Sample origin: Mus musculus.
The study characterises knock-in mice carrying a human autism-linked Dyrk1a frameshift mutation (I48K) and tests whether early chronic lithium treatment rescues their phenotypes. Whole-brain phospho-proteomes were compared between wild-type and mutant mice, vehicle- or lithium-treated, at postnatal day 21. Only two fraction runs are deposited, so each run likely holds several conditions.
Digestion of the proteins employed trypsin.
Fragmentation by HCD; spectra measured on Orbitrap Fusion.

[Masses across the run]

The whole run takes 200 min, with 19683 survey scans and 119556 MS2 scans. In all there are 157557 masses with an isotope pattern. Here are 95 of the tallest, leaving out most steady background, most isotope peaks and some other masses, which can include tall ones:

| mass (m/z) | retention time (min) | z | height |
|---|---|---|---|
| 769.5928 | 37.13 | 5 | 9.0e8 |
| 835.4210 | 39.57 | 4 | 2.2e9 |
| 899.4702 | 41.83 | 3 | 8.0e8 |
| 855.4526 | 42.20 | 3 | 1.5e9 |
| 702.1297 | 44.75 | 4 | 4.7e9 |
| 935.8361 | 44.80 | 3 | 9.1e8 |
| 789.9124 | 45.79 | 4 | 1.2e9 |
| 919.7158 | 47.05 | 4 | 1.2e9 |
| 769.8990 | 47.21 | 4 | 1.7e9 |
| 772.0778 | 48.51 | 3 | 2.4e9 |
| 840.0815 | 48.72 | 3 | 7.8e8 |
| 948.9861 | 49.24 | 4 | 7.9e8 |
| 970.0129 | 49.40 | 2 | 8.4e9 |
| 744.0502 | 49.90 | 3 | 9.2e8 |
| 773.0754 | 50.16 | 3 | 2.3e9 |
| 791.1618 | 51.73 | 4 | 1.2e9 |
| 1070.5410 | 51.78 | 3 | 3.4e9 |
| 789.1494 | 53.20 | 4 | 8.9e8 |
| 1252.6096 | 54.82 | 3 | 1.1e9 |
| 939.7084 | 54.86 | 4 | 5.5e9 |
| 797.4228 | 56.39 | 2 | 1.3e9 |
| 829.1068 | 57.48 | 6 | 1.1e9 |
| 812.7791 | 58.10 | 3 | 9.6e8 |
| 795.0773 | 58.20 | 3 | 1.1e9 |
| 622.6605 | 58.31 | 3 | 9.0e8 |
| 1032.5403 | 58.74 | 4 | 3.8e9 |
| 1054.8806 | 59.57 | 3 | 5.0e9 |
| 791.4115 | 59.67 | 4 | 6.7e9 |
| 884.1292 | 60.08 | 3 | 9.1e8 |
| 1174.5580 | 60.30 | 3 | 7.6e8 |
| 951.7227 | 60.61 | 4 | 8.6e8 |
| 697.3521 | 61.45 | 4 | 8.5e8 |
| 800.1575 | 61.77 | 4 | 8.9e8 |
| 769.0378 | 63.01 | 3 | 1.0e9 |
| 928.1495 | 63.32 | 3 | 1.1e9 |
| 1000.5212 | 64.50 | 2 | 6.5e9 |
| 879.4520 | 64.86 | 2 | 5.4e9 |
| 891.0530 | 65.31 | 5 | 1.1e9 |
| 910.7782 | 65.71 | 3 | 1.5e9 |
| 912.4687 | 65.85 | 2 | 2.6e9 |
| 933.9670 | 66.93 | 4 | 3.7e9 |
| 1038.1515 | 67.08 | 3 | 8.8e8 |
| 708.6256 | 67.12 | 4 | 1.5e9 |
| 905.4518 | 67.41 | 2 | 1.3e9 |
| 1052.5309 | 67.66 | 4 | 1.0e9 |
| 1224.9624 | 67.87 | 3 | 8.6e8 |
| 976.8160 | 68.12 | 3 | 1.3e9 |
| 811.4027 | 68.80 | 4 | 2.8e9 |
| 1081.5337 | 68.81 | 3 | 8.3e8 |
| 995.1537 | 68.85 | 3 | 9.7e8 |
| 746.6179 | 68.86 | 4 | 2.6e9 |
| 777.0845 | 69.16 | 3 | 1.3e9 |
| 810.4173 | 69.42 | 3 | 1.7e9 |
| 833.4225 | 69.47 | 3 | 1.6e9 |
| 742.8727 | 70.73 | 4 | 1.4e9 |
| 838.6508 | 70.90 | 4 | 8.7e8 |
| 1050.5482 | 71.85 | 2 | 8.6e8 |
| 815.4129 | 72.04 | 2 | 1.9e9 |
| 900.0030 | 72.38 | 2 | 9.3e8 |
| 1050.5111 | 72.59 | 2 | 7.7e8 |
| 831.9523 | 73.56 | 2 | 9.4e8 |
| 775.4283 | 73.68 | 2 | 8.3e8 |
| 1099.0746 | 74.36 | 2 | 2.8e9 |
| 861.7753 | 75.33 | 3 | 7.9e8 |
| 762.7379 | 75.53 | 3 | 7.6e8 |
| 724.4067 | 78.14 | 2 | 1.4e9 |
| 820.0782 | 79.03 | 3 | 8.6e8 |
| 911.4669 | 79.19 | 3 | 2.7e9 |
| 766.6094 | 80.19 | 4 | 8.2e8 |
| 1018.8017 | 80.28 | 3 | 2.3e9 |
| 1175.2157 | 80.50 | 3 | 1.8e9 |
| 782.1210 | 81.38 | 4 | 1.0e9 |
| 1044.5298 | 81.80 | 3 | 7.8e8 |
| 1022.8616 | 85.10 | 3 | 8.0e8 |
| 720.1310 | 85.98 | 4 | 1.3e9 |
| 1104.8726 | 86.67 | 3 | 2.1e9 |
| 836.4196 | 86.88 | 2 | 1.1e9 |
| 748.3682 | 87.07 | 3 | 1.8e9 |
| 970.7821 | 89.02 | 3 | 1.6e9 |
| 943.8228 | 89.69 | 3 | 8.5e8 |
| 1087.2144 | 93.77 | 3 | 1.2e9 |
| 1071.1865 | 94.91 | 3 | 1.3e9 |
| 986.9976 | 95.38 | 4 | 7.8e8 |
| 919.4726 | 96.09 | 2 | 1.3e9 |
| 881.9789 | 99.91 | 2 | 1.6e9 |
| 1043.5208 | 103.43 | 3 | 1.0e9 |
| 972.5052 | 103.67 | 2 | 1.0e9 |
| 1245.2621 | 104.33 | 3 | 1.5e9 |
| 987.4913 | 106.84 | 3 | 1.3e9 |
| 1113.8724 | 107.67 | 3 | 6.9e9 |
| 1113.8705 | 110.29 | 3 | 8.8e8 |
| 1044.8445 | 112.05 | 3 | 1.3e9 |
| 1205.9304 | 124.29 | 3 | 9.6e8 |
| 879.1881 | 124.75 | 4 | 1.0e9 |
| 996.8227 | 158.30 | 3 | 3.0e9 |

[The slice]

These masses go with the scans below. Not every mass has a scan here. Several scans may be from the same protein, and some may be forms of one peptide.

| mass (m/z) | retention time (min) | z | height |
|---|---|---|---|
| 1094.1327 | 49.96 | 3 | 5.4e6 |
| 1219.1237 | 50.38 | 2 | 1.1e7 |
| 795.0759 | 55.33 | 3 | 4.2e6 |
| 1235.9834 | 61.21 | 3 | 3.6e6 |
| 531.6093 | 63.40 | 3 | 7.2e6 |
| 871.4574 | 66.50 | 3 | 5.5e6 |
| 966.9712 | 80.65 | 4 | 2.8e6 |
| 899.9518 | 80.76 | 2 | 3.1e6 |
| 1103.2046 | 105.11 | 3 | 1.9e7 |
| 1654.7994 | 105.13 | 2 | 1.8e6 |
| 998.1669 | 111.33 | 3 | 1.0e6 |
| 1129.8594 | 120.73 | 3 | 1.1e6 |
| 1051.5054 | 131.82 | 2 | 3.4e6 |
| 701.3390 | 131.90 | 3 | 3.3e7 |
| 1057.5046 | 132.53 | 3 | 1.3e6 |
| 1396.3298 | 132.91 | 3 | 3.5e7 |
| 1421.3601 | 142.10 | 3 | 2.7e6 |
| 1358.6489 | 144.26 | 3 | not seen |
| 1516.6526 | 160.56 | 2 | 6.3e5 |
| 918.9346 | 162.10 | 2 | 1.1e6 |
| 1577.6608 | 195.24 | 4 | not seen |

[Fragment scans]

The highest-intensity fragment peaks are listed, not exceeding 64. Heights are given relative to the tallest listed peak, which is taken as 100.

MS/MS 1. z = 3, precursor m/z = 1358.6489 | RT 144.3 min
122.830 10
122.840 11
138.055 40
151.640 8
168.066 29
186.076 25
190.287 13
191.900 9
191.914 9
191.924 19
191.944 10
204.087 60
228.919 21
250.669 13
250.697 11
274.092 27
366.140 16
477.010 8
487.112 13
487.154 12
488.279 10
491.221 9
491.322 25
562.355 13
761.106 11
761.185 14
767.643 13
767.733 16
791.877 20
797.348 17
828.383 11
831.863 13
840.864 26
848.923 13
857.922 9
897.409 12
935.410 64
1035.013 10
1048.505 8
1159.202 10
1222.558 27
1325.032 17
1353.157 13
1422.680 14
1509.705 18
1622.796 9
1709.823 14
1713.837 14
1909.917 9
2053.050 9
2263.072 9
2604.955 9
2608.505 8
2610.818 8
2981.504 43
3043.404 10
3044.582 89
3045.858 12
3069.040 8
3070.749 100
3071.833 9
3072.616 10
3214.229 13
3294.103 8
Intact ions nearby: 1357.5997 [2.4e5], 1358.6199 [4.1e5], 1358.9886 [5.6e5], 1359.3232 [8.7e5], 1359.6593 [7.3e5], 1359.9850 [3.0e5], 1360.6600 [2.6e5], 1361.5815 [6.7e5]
Peaks accounted for: 935.410 = y7; 1222.558 = y10 +SSL; 1422.680 = y12 +SI; 1509.705 = y13 +S; 1622.796 = y14 +L; 1709.823 = y15 +S; 828.383 = b4; 488.279 = b2-H3PO4; 797.348 = b12-H2O²⁺; 840.864 = b13-H2O²⁺; 1713.837 = b14-H3PO4; 897.409 = b14-H2O²⁺
Proposed peptide: (+304.21)-NS(+79.97)LEGGHTESNTSLPSGIQASLSSISSLPFEEEER
Chance of being right: 90%
Source protein: Protein FAM135B (Fam135b, Q9DAI6)

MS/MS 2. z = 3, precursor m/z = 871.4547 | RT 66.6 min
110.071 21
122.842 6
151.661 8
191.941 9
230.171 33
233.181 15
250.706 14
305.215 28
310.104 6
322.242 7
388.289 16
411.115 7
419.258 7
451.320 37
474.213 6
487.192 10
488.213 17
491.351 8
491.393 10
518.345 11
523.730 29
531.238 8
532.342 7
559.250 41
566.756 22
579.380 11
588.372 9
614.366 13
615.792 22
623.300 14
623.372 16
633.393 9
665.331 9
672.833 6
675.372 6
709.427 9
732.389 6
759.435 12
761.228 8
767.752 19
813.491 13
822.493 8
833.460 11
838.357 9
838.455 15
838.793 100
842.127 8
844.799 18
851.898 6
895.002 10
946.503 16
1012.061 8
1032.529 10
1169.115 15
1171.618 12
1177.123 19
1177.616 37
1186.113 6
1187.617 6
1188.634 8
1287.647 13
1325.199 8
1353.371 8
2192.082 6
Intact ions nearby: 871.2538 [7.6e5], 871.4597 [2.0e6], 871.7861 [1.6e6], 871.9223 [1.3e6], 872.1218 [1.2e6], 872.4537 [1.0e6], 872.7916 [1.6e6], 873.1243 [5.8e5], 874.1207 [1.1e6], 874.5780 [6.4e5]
Peaks accounted for: 451.320 = y1 +K(+304.21); 623.372 = y3 +GD; 614.366 = y6²⁺ +K(+304.21)GD; 419.258 = b1 +(+304.21)-N; 532.342 = b2 +L; 633.393 = b3 +T; 759.435 = b5-H3PO4; 1287.647 = b11-H3PO4; 946.503 = b14-H3PO4²⁺; 1032.529 = b16-H3PO4²⁺; 838.793 = precursor-H3PO4³⁺; 305.215 = whole tag
Proposed peptide: (+304.21)-NLTGS(+79.97)LGGGEDK(+304.21)GDGDK(+304.21)
Chance of being right: 85%
Source protein: Complexin-3 (Cplx3, Q8R1B5)

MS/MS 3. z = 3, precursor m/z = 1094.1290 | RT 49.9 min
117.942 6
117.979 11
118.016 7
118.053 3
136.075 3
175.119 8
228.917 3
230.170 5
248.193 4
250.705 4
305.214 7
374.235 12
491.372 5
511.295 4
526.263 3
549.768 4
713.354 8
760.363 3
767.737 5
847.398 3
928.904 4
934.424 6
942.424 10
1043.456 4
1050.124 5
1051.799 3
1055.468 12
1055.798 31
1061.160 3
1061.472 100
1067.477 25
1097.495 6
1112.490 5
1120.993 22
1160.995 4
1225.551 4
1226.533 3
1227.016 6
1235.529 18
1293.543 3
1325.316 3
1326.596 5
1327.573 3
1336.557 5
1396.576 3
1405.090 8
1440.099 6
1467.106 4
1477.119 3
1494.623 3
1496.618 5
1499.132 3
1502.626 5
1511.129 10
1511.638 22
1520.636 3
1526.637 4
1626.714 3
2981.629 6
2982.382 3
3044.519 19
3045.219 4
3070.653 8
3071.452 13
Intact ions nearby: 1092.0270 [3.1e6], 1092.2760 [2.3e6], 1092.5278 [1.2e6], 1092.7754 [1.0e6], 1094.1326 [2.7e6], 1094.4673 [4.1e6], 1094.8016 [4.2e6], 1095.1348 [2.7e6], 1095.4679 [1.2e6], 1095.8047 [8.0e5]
Peaks accounted for: 175.119 = y1 +R; 526.263 = y4 +YTS; 760.363 = y6 +AY; 847.398 = y7 +S; 934.424 = y8 +S; 1097.495 = y9 +Y; 1225.551 = y10 +Q; 1326.596 = y11 +T; 1626.714 = y13 +WN; 1120.993 = y18²⁺; 1235.529 = y20²⁺ +ND; 1336.557 = y22²⁺ +SD; 1405.090 = y23²⁺ +H; 1112.490 = y18-NH3²⁺; 1226.533 = y20-H2O²⁺; 1227.016 = y20-NH3²⁺; 1396.576 = y23-NH3²⁺; 511.295 = b2-H3PO4; 713.354 = b4-H3PO4; 942.424 = b6-H3PO4; 549.768 = b7-H3PO4²⁺; 928.904 = b13-H3PO4²⁺; 1043.456 = b15-H3PO4²⁺; 1061.472 = precursor-H3PO4³⁺; 136.075 = imm Y; 305.214 = whole tag
Proposed peptide: (+304.21)-S(+79.97)HSDNDRPNC(+57.02)SWNTQYSSAYYTSR
Chance of being right: 98%
Source protein: Isoform 3 of Serine/arginine-rich splicing factor 10 (Srsf10, Q9R0U0-3)

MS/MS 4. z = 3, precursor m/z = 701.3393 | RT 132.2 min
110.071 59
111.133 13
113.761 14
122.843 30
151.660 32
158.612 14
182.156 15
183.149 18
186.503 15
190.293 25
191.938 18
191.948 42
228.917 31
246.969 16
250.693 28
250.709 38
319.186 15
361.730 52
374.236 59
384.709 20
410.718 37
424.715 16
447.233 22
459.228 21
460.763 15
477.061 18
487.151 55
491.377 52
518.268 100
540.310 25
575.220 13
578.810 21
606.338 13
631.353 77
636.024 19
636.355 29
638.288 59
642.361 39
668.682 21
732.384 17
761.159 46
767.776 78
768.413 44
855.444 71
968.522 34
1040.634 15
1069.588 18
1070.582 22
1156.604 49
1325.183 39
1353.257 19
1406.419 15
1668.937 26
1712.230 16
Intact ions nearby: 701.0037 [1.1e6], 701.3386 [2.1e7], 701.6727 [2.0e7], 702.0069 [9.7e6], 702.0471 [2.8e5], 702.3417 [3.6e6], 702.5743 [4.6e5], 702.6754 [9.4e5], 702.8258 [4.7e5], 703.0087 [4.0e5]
Peaks accounted for: 447.233 = y5; 518.268 = y6 +A; 631.353 = y7 +L; 768.413 = y8 +H; 384.709 = y8²⁺; 855.444 = y9 +S; 968.522 = y10 +L; 1069.588 = y11 +T; 1156.604 = y12 +S; 578.810 = y12²⁺; 638.288 = b3-H3PO4; 668.682 = precursor-H3PO4³⁺; 110.071 = imm H
Proposed peptide: (+304.21)-S(+79.97)PS(+79.97)PISTLSHLAGSAGR
Chance of being right: 99%
Source protein: Metabotropic glutamate receptor 5 (Grm5, Q3UVX5)

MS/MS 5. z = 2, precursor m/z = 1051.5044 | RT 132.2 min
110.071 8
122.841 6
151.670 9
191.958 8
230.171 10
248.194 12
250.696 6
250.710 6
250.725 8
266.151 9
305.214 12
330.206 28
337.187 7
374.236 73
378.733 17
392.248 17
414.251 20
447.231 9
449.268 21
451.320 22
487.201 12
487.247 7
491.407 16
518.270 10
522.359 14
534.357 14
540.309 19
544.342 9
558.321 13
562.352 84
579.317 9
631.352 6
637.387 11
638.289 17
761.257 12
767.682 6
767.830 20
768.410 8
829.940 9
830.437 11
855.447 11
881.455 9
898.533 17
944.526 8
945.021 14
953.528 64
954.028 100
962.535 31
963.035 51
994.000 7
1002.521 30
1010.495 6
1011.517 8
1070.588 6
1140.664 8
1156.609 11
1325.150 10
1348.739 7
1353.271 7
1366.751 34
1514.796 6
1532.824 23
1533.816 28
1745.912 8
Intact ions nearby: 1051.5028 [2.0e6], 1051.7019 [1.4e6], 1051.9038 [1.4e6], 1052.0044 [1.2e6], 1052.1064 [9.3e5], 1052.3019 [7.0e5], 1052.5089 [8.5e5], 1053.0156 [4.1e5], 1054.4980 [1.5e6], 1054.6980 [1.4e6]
The same neutral mass as scan 4, in a different charge state and at about the same time. Shared peaks include scan 4's y5, y6, y7, y8, y9 and y12.
Peaks accounted for: 447.231 = y5; 518.270 = y6 +A; 631.352 = y7 +L; 768.410 = y8 +H; 855.447 = y9 +S; 1156.609 = y12 +STL; 1366.751 = y14 +PI; 1348.739 = y14-H2O; 1532.824 = y16-H3PO4; 638.289 = b3-H3PO4; 1002.521 = precursor-H3PO4²⁺; 110.071 = imm H; 305.214 = whole tag; 1533.816 = y16-H3PO4 isotope
Proposed peptide: (+304.21)-S(+79.97)PS(+79.97)PISTLSHLAGSAGR
Chance of being right: 98%
Source protein: Metabotropic glutamate receptor 5 (Grm5, Q3UVX5)

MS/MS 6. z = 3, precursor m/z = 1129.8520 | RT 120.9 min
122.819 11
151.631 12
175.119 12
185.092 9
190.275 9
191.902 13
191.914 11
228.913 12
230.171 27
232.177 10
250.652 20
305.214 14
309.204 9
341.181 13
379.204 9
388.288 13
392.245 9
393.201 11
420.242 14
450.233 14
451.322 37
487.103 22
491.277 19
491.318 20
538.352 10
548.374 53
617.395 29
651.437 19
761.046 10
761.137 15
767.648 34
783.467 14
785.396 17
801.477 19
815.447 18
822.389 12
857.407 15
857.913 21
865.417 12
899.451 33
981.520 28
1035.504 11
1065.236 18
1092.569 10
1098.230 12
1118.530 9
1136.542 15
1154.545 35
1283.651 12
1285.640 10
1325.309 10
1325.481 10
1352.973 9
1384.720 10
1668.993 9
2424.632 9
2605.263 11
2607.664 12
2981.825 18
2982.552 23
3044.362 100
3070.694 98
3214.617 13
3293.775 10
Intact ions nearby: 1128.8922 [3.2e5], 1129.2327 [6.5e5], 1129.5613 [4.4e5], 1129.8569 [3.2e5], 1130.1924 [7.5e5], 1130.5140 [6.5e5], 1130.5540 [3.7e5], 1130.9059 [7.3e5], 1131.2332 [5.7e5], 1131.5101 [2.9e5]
Peaks accounted for: 451.322 = y1 +K(+304.21); 548.374 = y2 +P; 899.451 = y5 +PSS(+79.97); 450.233 = y5²⁺; 1285.640 = y8 +LC(+57.02)I; 420.242 = b1 +(+304.21)-D; 865.417 = b6; 1154.545 = b9 +STT; 617.395 = y3-H3PO4; 309.204 = y3-H3PO4²⁺; 801.477 = y5-H3PO4; 1035.504 = b8-H2O; 1136.542 = b9-H2O; 392.245 = a1; 305.214 = whole tag
Proposed peptide: (+304.21)-DSVDSGSTTPNS(+79.97)PVSESALC(+57.02)IPSS(+79.97)PK(+304.21)
Chance of being right: 60%
Competing matches: (+304.21)-DSVDSGSTTPNSPVSES(+79.97)ALC(+57.02)IPSS(+79.97)PK(+304.21) (15%); (+304.21)-DSVDSGSTTPNSPVS(+79.97)ESALC(+57.02)IPSS(+79.97)PK(+304.21) (15%)
Same sequence; the site is what is uncertain.
Source protein: Metabotropic glutamate receptor 5 (Grm5, Q3UVX5)

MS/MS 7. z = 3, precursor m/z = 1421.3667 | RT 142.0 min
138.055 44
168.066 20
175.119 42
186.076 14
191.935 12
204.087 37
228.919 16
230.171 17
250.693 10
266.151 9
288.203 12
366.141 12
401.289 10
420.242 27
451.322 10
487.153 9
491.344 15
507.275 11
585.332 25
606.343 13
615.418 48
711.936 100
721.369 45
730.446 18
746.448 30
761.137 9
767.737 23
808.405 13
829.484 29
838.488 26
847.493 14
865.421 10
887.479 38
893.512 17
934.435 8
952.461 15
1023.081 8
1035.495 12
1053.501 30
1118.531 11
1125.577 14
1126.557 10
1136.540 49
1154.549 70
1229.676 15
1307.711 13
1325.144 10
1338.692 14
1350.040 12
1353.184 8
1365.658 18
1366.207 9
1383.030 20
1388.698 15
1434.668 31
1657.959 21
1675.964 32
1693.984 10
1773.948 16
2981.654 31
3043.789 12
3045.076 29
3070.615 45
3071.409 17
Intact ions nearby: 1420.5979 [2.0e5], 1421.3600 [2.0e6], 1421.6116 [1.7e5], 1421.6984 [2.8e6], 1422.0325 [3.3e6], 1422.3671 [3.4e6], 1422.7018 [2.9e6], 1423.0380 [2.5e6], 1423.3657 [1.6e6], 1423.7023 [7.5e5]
Peaks accounted for: 175.119 = y1 +R; 288.203 = y2 +I; 401.289 = y3 +I; 615.418 = y5 +TL; 730.446 = y6 +D; 893.512 = y7 +Y; 711.936 = y9²⁺ +PK(+304.21); 1773.948 = y12 +PSS(+79.97); 887.479 = y12²⁺; 420.242 = b1 +(+304.21)-D; 507.275 = b2 +S; 606.343 = b3 +V; 721.369 = b4 +D; 808.405 = b5 +S; 865.421 = b6 +G; 952.461 = b7 +S; 1053.501 = b8 +T; 1154.549 = b9 +T; 1365.658 = b11 +PN; 746.448 = y10-H3PO4²⁺; 1675.964 = y12-H3PO4; 838.488 = y12-H3PO4²⁺; 934.435 = b7-H2O; 1035.495 = b8-H2O; 1136.540 = b9-H2O; 1434.668 = b12-H3PO4; 1126.557 = a9; 1388.698 = precursor-H3PO4³⁺
Proposed peptide: (+304.21)-DSVDSGSTTPNS(+79.97)PVSESALC(+57.02)IPSS(+79.97)PK(+304.21)YDTLIIR
Chance of being right: 60%
Competing matches: (+304.21)-DSVDSGSTTPNSPVSES(+79.97)ALC(+57.02)IPSS(+79.97)PK(+304.21)YDTLIIR (15%); (+304.21)-DSVDSGSTTPNSPVS(+79.97)ESALC(+57.02)IPSS(+79.97)PK(+304.21)YDTLIIR (15%)
Same sequence; the site is what is uncertain.
Source protein: Metabotropic glutamate receptor 5 (Grm5, Q3UVX5)

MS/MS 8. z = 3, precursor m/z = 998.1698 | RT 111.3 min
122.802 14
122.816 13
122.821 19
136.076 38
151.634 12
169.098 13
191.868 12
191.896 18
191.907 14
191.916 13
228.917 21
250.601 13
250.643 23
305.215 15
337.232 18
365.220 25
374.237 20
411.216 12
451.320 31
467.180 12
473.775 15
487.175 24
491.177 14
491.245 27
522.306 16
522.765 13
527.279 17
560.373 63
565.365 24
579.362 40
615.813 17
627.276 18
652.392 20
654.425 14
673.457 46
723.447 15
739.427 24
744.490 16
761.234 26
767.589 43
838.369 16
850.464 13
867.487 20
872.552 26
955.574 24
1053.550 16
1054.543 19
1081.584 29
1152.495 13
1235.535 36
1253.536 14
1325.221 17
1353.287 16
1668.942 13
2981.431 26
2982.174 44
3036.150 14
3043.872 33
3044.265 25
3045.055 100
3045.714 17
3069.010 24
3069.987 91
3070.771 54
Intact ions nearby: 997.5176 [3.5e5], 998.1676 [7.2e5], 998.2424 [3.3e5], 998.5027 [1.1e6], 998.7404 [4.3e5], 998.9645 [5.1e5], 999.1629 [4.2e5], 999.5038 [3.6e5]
Peaks accounted for: 451.320 = y1 +K(+304.21); 565.365 = y2 +N; 652.392 = y3 +S; 739.427 = y4 +S; 867.487 = y5 +Q; 1081.584 = y7 +DV; 838.369 = b5; 1152.495 = b8 +EGQ; 1253.536 = b9 +T; 850.464 = y5-NH3; 1235.535 = b9-H2O; 136.076 = imm Y; 305.215 = whole tag
Proposed peptide: (+304.21)-S(+79.97)PGPDEGQTPALTYIDVQSSNK(+304.21)
Chance of being right: 90%
Source protein: Protein FAM135B (Fam135b, Q9DAI6)

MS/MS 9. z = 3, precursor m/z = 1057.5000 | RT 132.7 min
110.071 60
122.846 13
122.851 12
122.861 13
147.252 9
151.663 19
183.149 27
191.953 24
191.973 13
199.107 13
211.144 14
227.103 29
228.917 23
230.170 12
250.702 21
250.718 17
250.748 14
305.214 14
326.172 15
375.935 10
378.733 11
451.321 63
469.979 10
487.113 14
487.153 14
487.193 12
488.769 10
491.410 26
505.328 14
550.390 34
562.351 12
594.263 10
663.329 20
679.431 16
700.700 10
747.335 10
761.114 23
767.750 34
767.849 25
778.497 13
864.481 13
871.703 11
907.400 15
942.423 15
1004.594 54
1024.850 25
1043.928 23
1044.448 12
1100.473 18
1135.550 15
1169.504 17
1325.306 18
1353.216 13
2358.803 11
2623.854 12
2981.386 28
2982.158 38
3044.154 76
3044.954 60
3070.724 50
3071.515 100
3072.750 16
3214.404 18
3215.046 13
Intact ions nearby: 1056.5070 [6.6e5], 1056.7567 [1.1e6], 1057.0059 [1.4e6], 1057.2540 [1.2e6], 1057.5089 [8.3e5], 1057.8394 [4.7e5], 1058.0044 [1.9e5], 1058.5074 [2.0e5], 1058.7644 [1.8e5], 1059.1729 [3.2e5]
Peaks accounted for: none made
Proposed peptide: not identified

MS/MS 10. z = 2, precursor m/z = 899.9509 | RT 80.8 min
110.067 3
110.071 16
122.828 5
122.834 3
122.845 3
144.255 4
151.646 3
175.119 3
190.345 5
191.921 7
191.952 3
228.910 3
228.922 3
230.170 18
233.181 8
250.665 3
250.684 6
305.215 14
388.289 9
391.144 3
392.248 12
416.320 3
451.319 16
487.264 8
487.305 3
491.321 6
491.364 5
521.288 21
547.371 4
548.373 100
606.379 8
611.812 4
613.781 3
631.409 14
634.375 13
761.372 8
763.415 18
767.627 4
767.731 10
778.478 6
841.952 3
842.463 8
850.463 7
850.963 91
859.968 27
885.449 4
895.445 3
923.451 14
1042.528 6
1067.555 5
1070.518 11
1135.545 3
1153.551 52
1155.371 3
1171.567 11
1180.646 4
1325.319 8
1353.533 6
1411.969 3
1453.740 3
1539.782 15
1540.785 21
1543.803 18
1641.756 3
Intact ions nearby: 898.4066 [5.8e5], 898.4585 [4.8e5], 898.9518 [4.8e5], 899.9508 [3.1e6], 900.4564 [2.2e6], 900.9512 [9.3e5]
Peaks accounted for: 451.319 = y1 +K(+304.21); 548.373 = y2 +P; 392.248 = b1 +(+304.21)-S; 521.288 = b2 +E; 634.375 = b3 +I; 763.415 = b4 +E; 923.451 = b5 +C(+57.02); 1070.518 = b6 +F; 631.409 = y3-H3PO4; 778.478 = y4-H3PO4; 1067.555 = y6-H3PO4; 1180.646 = y7-H3PO4; 1153.551 = b7-H3PO4; 606.379 = a3; 1042.528 = a6; 850.963 = precursor-H3PO4²⁺; 305.215 = whole tag
Proposed peptide: (+304.21)-SEIEC(+57.02)FT(+79.97)PK(+304.21)
Chance of being right: 99%
Source protein: Metabotropic glutamate receptor 5 (Grm5, Q3UVX5)

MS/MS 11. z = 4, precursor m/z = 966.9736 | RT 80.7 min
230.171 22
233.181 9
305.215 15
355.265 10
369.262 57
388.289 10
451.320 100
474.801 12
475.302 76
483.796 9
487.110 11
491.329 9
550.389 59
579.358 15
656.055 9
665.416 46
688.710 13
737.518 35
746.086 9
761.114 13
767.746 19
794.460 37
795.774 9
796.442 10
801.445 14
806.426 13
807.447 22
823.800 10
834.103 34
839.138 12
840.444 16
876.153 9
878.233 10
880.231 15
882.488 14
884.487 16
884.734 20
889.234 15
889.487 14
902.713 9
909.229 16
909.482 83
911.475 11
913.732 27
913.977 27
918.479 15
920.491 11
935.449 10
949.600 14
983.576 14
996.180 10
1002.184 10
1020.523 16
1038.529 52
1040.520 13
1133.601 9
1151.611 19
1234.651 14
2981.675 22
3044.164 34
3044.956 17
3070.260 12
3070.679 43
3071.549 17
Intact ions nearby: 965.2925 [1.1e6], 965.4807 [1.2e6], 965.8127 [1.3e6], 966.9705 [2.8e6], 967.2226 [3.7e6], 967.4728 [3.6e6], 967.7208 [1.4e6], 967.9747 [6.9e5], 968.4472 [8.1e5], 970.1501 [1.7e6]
Peaks accounted for: 451.320 = y1 +K(+304.21); 550.389 = y2 +V; 665.416 = y3 +D; 794.460 = y4 +E; 909.482 = y5 +D; 1038.529 = y6 +E; 1151.611 = y7 +I; 737.518 = b1 +(+304.21)-K(+304.21); 369.262 = b1²⁺; 949.600 = b3 +PD; 475.302 = b3²⁺; 688.710 = b10³⁺; 1020.523 = y6-H2O; 1133.601 = y7-H2O; 1234.651 = y8-H3PO4; 983.576 = b10-H3PO4²⁺; 305.215 = whole tag
Proposed peptide: (+304.21)-K(+304.21)PDGVK(+304.21)ES(+79.97)TESS(+79.97)NTT(+79.97)IEDEDVK(+304.21)
Chance of being right: 25%
Competing matches: (+304.21)-K(+304.21)PDGVK(+304.21)ES(+79.97)TES(+79.97)SNTT(+79.97)IEDEDVK(+304.21) (20%); (+304.21)-K(+304.21)PDGVK(+304.21)EST(+79.97)ESS(+79.97)NTT(+79.97)IEDEDVK(+304.21) (10%); (+304.21)-K(+304.21)PDGVK(+304.21)EST(+79.97)ES(+79.97)SNTT(+79.97)IEDEDVK(+304.21) (10%)
Same sequence; the site is what is uncertain.
Source protein: Calcium/calmodulin-dependent protein kinase type II subunit delta (Camk2d, Q6PHZ2), if the peptide is right

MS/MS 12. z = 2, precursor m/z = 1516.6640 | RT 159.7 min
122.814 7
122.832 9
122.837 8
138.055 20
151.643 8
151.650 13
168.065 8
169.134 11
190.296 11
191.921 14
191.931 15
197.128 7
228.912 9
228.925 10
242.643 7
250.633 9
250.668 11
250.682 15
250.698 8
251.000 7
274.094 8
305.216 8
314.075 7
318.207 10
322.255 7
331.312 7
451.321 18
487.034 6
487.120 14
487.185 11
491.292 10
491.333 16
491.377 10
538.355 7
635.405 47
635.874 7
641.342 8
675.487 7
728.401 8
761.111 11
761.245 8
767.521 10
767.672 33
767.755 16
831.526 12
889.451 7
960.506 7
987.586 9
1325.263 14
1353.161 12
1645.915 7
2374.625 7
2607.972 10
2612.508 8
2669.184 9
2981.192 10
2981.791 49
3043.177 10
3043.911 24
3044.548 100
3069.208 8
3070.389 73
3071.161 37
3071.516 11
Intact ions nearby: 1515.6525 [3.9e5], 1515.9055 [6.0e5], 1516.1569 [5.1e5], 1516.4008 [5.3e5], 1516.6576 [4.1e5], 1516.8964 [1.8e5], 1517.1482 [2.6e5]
Peaks accounted for: none made
Proposed peptide: no peptide assigned

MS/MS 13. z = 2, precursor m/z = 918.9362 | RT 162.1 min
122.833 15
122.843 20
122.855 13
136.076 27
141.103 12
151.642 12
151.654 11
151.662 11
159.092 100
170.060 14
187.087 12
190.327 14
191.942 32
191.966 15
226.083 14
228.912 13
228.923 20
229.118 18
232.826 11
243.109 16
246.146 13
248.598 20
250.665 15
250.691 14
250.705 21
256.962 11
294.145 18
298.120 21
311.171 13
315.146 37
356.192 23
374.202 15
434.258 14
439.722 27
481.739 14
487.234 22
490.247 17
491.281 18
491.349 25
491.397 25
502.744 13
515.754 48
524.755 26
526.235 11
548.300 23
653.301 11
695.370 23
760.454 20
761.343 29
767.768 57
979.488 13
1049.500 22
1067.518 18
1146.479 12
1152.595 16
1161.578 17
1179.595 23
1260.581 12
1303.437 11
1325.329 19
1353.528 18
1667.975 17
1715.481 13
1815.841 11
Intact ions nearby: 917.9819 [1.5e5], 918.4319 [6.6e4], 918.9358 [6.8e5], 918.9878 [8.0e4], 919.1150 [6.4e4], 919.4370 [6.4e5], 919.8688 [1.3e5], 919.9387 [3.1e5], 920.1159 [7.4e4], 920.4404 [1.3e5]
Peaks accounted for: 246.146 = y2 +NI; 374.202 = y3 +Q; 434.258 = b1 +(+304.21)-E; 548.300 = b2 +N; 695.370 = b3 +F; 229.118 = y2-NH3; 356.192 = y3-H2O; 979.488 = b7-H3PO4; 1146.479 = b8-H2O; 1179.595 = b9-H3PO4; 159.092 = imm W
Proposed peptide: (+304.21)-ENFS(+79.97)GGTSLWQNI
Chance of being right: 95%
Source protein: Calcium/calmodulin-dependent protein kinase type II subunit delta (Camk2d, Q6PHZ2)

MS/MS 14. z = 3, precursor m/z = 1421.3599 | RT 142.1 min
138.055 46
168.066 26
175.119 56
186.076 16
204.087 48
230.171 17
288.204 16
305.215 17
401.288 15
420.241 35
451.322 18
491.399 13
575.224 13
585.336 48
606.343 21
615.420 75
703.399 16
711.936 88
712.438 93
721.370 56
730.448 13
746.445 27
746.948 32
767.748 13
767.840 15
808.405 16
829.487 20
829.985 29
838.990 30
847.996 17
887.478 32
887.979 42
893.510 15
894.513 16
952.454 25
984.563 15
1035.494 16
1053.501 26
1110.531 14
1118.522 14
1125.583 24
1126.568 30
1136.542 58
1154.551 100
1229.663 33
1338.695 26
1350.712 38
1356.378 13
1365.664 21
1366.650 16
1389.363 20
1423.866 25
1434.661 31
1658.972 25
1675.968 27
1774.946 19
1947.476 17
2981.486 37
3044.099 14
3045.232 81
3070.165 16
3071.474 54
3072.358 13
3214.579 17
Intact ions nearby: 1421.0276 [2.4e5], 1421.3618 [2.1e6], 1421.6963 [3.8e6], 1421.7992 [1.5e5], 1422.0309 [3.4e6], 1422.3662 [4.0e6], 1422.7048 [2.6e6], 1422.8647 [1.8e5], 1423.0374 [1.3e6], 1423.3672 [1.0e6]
Peaks accounted for: 175.119 = y1 +R; 288.204 = y2 +I; 401.288 = y3 +I; 615.420 = y5 +TL; 730.448 = y6 +D; 893.510 = y7 +Y; 711.936 = y9²⁺ +PK(+304.21); 887.478 = y12²⁺ +PSS(+79.97); 420.241 = b1 +(+304.21)-D; 606.343 = b3 +SV; 721.370 = b4 +D; 808.405 = b5 +S; 952.454 = b7 +GS; 1053.501 = b8 +T; 1154.551 = b9 +T; 712.438 = y6-H2O; 746.445 = y10-H3PO4²⁺; 1675.968 = y12-H3PO4; 1035.494 = b8-H2O; 1136.542 = b9-H2O; 1434.661 = b12-H3PO4; 575.224 = internal-PNS(+79.97)PV; 305.215 = whole tag; 746.948 = y10-H3PO4²⁺ isotope; 887.979 = y12²⁺ isotope; 894.513 = y7 isotope
Proposed peptide: (+304.21)-DSVDSGSTTPNS(+79.97)PVSESALC(+57.02)IPSS(+79.97)PK(+304.21)YDTLIIR
Chance of being right: 60%
Competing matches: (+304.21)-DSVDSGSTTPNSPVSES(+79.97)ALC(+57.02)IPSS(+79.97)PK(+304.21)YDTLIIR (15%); (+304.21)-DSVDSGSTTPNSPVS(+79.97)ESALC(+57.02)IPSS(+79.97)PK(+304.21)YDTLIIR (15%)
Same sequence; the site is what is uncertain.
Source protein: Metabotropic glutamate receptor 5 (Grm5, Q3UVX5)

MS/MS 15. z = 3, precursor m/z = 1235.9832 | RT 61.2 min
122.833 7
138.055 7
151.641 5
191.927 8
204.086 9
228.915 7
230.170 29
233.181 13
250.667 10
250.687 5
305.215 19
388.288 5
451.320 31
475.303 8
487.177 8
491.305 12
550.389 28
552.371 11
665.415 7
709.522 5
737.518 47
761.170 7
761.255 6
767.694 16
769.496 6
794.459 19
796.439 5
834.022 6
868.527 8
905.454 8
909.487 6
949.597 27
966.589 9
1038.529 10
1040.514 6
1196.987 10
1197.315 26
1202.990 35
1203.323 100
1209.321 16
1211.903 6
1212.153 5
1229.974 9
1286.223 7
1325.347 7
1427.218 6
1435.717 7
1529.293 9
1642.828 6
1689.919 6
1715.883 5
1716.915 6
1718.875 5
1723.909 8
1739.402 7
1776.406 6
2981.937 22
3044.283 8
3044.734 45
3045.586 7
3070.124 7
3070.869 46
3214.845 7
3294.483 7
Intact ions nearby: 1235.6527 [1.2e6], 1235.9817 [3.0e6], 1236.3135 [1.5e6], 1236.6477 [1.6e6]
Peaks accounted for: 451.320 = y1 +K(+304.21); 550.389 = y2 +V; 665.415 = y3 +D; 794.459 = y4 +E; 909.487 = y5 +D; 1038.529 = y6 +E; 737.518 = b1 +(+304.21)-K(+304.21); 949.597 = b3 +PD; 475.303 = b3²⁺; 769.496 = b6²⁺ +GVK(+304.21); 834.022 = b7²⁺ +E; 1435.717 = y21-H3PO4²⁺; 868.527 = b8-H3PO4²⁺; 1529.293 = b20-H3PO4²⁺; 709.522 = a1; 1202.990 = precursor-H3PO4³⁺; 1229.974 = precursor-NH3³⁺; 305.215 = whole tag; 1203.323 = precursor-H3PO4³⁺ isotope
Proposed peptide: (+304.21)-K(+304.21)PDGVK(+304.21)ES(+79.97)TESSNTTIEDEDVK(+304.21) via the M+1 peak
Chance of being right: 75%
Competing matches: (+304.21)-K(+304.21)PDGVK(+304.21)ESTES(+79.97)SNTTIEDEDVK(+304.21) via the M+1 peak (5%); (+304.21)-K(+304.21)PDGVK(+304.21)ESTESS(+79.97)NTTIEDEDVK(+304.21) via the M+1 peak (5%)
Same sequence; the site is what is uncertain.
Source protein: Calcium/calmodulin-dependent protein kinase type II subunit delta (Camk2d, Q6PHZ2)

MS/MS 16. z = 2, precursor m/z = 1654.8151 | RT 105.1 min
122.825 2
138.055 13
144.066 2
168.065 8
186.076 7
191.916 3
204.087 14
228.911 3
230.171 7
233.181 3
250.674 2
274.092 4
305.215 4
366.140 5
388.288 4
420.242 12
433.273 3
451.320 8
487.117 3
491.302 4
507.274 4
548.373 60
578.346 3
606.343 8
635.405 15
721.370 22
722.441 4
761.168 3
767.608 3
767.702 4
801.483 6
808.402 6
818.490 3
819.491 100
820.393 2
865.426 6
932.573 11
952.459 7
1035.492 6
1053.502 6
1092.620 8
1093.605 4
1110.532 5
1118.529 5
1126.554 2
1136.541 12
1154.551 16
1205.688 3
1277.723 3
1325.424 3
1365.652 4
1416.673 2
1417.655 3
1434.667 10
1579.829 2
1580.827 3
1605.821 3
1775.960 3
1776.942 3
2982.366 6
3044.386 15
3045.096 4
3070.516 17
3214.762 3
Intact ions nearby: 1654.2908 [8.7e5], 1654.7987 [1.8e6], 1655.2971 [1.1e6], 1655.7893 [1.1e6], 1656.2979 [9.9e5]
Peaks accounted for: 451.320 = y1 +K(+304.21); 548.373 = y2 +P; 635.405 = y3 +S; 722.441 = y4 +S; 819.491 = y5 +P; 932.573 = y6 +I; 1205.688 = y8 +LC(+57.02); 1579.829 = y12; 1775.960 = y14 +PV; 420.242 = b1 +(+304.21)-D; 507.274 = b2 +S; 606.343 = b3 +V; 721.370 = b4 +D; 808.402 = b5 +S; 865.426 = b6 +G; 952.459 = b7 +S; 1053.502 = b8 +T; 1154.551 = b9 +T; 1365.652 = b11 +PN; 801.483 = y5-H2O; 1035.492 = b8-H2O; 1136.541 = b9-H2O; 1434.667 = b12-H3PO4; 578.346 = a3; 1126.554 = a9; 305.215 = whole tag; 1580.827 = y12 isotope
Proposed peptide: (+304.21)-DSVDSGSTTPNS(+79.97)PVSESALC(+57.02)IPSSPK(+304.21) via the M+1 peak
Chance of being right: 99%
Source protein: Metabotropic glutamate receptor 5 (Grm5, Q3UVX5)

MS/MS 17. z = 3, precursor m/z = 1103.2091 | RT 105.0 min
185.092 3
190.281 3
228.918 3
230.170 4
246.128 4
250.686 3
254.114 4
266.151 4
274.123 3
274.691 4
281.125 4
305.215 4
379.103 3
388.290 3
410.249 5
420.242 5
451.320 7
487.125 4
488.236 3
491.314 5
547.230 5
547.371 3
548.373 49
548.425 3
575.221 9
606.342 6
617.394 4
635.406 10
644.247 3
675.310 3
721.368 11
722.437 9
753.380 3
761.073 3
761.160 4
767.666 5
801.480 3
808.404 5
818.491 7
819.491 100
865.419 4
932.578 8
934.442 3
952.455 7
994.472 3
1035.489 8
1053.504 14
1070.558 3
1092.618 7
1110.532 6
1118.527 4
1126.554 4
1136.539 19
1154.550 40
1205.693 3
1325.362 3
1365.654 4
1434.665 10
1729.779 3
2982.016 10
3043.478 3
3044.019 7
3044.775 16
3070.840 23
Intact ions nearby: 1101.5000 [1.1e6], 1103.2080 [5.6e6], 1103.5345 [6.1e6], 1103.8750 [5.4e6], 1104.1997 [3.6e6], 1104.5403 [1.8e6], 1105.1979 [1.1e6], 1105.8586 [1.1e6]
Peaks accounted for: 451.320 = y1 +K(+304.21); 548.373 = y2 +P; 274.691 = y2²⁺; 635.406 = y3 +S; 722.437 = y4 +S; 819.491 = y5 +P; 410.249 = y5²⁺; 932.578 = y6 +I; 1205.693 = y8 +LC(+57.02); 420.242 = b1 +(+304.21)-D; 606.342 = b3 +SV; 721.368 = b4 +D; 808.404 = b5 +S; 865.419 = b6 +G; 952.455 = b7 +S; 1053.504 = b8 +T; 1154.550 = b9 +T; 1365.654 = b11 +PN; 617.394 = y3-H2O; 801.480 = y5-H2O; 934.442 = b7-H2O; 1035.489 = b8-H2O; 1136.539 = b9-H2O; 1434.665 = b12-H3PO4; 1126.554 = a9; 185.092 = internal-PS; 246.128 = internal-LC(+57.02)-CO; 274.123 = internal-LC(+57.02); 379.103 = internal-PNS(+79.97); 575.221 = internal-PNS(+79.97)PV; 305.215 = whole tag
Proposed peptide: (+304.21)-DSVDSGSTTPNS(+79.97)PVSESALC(+57.02)IPSSPK(+304.21)
Chance of being right: 70%
Competing matches: (+304.21)-DSVDSGSTTPNSPVSES(+79.97)ALC(+57.02)IPSSPK(+304.21) (15%); (+304.21)-DSVDSGSTTPNSPVS(+79.97)ESALC(+57.02)IPSSPK(+304.21) (10%)
Same sequence; the site is what is uncertain.
Source protein: Metabotropic glutamate receptor 5 (Grm5, Q3UVX5)

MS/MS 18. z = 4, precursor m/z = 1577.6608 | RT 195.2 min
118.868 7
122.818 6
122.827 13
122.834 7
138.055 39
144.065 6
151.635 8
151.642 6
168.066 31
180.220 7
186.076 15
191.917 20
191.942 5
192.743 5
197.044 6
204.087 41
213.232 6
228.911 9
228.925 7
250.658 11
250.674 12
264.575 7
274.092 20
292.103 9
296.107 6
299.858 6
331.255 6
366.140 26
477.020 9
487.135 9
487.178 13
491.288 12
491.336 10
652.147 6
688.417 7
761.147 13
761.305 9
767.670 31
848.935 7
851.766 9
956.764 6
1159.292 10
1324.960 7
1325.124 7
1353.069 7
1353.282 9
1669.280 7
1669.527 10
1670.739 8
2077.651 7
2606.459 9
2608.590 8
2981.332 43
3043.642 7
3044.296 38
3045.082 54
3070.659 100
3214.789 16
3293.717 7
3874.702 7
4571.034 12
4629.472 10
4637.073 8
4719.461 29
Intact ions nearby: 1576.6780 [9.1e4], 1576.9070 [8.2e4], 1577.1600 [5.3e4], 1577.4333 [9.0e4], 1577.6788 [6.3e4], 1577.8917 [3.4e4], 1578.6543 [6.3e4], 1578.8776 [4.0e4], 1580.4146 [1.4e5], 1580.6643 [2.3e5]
Peaks accounted for: none made
Proposed peptide: not identified

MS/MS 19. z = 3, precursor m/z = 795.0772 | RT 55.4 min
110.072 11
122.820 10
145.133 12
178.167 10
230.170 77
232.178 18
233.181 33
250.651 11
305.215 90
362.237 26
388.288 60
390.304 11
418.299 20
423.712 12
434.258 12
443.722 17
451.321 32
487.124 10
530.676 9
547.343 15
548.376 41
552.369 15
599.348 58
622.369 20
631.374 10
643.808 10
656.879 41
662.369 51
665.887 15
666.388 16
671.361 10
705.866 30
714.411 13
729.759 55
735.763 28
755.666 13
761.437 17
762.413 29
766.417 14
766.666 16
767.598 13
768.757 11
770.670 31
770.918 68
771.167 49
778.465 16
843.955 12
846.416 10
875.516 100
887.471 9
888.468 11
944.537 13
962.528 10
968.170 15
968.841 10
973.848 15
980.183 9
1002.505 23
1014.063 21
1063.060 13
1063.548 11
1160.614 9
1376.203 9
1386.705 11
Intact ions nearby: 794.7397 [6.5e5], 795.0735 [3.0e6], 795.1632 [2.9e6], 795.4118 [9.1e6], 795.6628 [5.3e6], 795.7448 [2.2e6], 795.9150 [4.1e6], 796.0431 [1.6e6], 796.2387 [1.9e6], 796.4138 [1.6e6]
Peaks accounted for: 451.321 = y1 +K(+304.21); 552.369 = y2 +T; 778.465 = y4 +PE; 875.516 = y5 +P; 843.955 = y9²⁺; 362.237 = b1 +(+304.21)-G; 671.361 = b7²⁺; 761.437 = y4-NH3; 944.537 = y6-H3PO4; 599.348 = b4-H3PO4; 622.369 = b7-H3PO4²⁺; 705.866 = b8-H3PO4²⁺; 762.413 = precursor-H3PO4³⁺; 305.215 = whole tag
Proposed peptide: (+304.21)-GPAS(+79.97)PK(+304.21)DS(+79.97)PPETK(+304.21)
Chance of being right: 99%
Source protein: Myopalladin (Mypn, Q5DTJ9)

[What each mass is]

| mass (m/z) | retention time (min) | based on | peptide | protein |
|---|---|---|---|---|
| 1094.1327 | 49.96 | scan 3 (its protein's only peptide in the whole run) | (+304.21)-S(+79.97)HSDNDRPNC(+57.02)SWNTQYSSAYYTSR | Srsf10 (rests on one peptide) |
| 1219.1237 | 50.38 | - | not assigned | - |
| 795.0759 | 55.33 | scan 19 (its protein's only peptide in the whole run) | (+304.21)-GPAS(+79.97)PK(+304.21)DS(+79.97)PPETK(+304.21) | Mypn (rests on one peptide) |
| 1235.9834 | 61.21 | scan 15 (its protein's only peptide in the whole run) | (+304.21)-K(+304.21)PDGVK(+304.21)ES(+79.97)TESSNTTIEDEDVK(+304.21) via the M+1 peak (site uncertain) | Camk2d (rests on one peptide) |
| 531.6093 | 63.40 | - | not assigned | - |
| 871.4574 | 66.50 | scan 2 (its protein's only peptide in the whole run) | (+304.21)-NLTGS(+79.97)LGGGEDK(+304.21)GDGDK(+304.21) | Cplx3 (rests on one peptide) |
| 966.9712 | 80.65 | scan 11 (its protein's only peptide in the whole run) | (+304.21)-K(+304.21)PDGVK(+304.21)ES(+79.97)TESS(+79.97)NTT(+79.97)IEDEDVK(+304.21) (only a guess) | Camk2d, if the peptide is right (rests on one peptide) |
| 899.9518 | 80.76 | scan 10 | (+304.21)-SEIEC(+57.02)FT(+79.97)PK(+304.21) | Grm5 |
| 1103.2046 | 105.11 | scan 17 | (+304.21)-DSVDSGSTTPNS(+79.97)PVSESALC(+57.02)IPSSPK(+304.21) (site uncertain) | Grm5 |
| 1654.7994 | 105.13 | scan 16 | (+304.21)-DSVDSGSTTPNS(+79.97)PVSESALC(+57.02)IPSSPK(+304.21) via the M+1 peak | Grm5 |
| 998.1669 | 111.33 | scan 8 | (+304.21)-S(+79.97)PGPDEGQTPALTYIDVQSSNK(+304.21) | Fam135b |
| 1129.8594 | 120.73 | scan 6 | (+304.21)-DSVDSGSTTPNS(+79.97)PVSESALC(+57.02)IPSS(+79.97)PK(+304.21) (site uncertain) | Grm5 |
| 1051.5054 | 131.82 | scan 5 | (+304.21)-S(+79.97)PS(+79.97)PISTLSHLAGSAGR | Grm5 |
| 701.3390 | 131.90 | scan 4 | (+304.21)-S(+79.97)PS(+79.97)PISTLSHLAGSAGR | Grm5 |
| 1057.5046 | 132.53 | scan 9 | not assigned | - |
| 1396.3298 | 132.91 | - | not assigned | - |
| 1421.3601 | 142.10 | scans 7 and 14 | (+304.21)-DSVDSGSTTPNS(+79.97)PVSESALC(+57.02)IPSS(+79.97)PK(+304.21)YDTLIIR (site uncertain) | Grm5 |
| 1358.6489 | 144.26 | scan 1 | (+304.21)-NS(+79.97)LEGGHTESNTSLPSGIQASLSSISSLPFEEEER | Fam135b |
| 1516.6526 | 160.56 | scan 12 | not assigned | - |
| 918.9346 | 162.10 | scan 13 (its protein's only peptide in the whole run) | (+304.21)-ENFS(+79.97)GGTSLWQNI | Camk2d (rests on one peptide) |
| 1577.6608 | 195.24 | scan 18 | not assigned | - |

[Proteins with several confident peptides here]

- Scans 1 and 8: 2 peptides of Protein FAM135B (Fam135b, Q9DAI6). These scans cover residues 539-560 and 724-758 of its 1403 residues.
- Scans 4, 5, 6, 7, 10, 14, 16 and 17: 4 peptides of Metabotropic glutamate receptor 5 (Grm5, Q3UVX5). These scans cover residues 887-895, 1014-1030 and 1162-1194 of its 1203 residues.
- Scans 13 and 15: 2 peptides of Calcium/calmodulin-dependent protein kinase type II subunit delta (Camk2d, Q6PHZ2). These scans cover residues 323-344 and 487-499 of its 499 residues. Scan 11 may belong here too.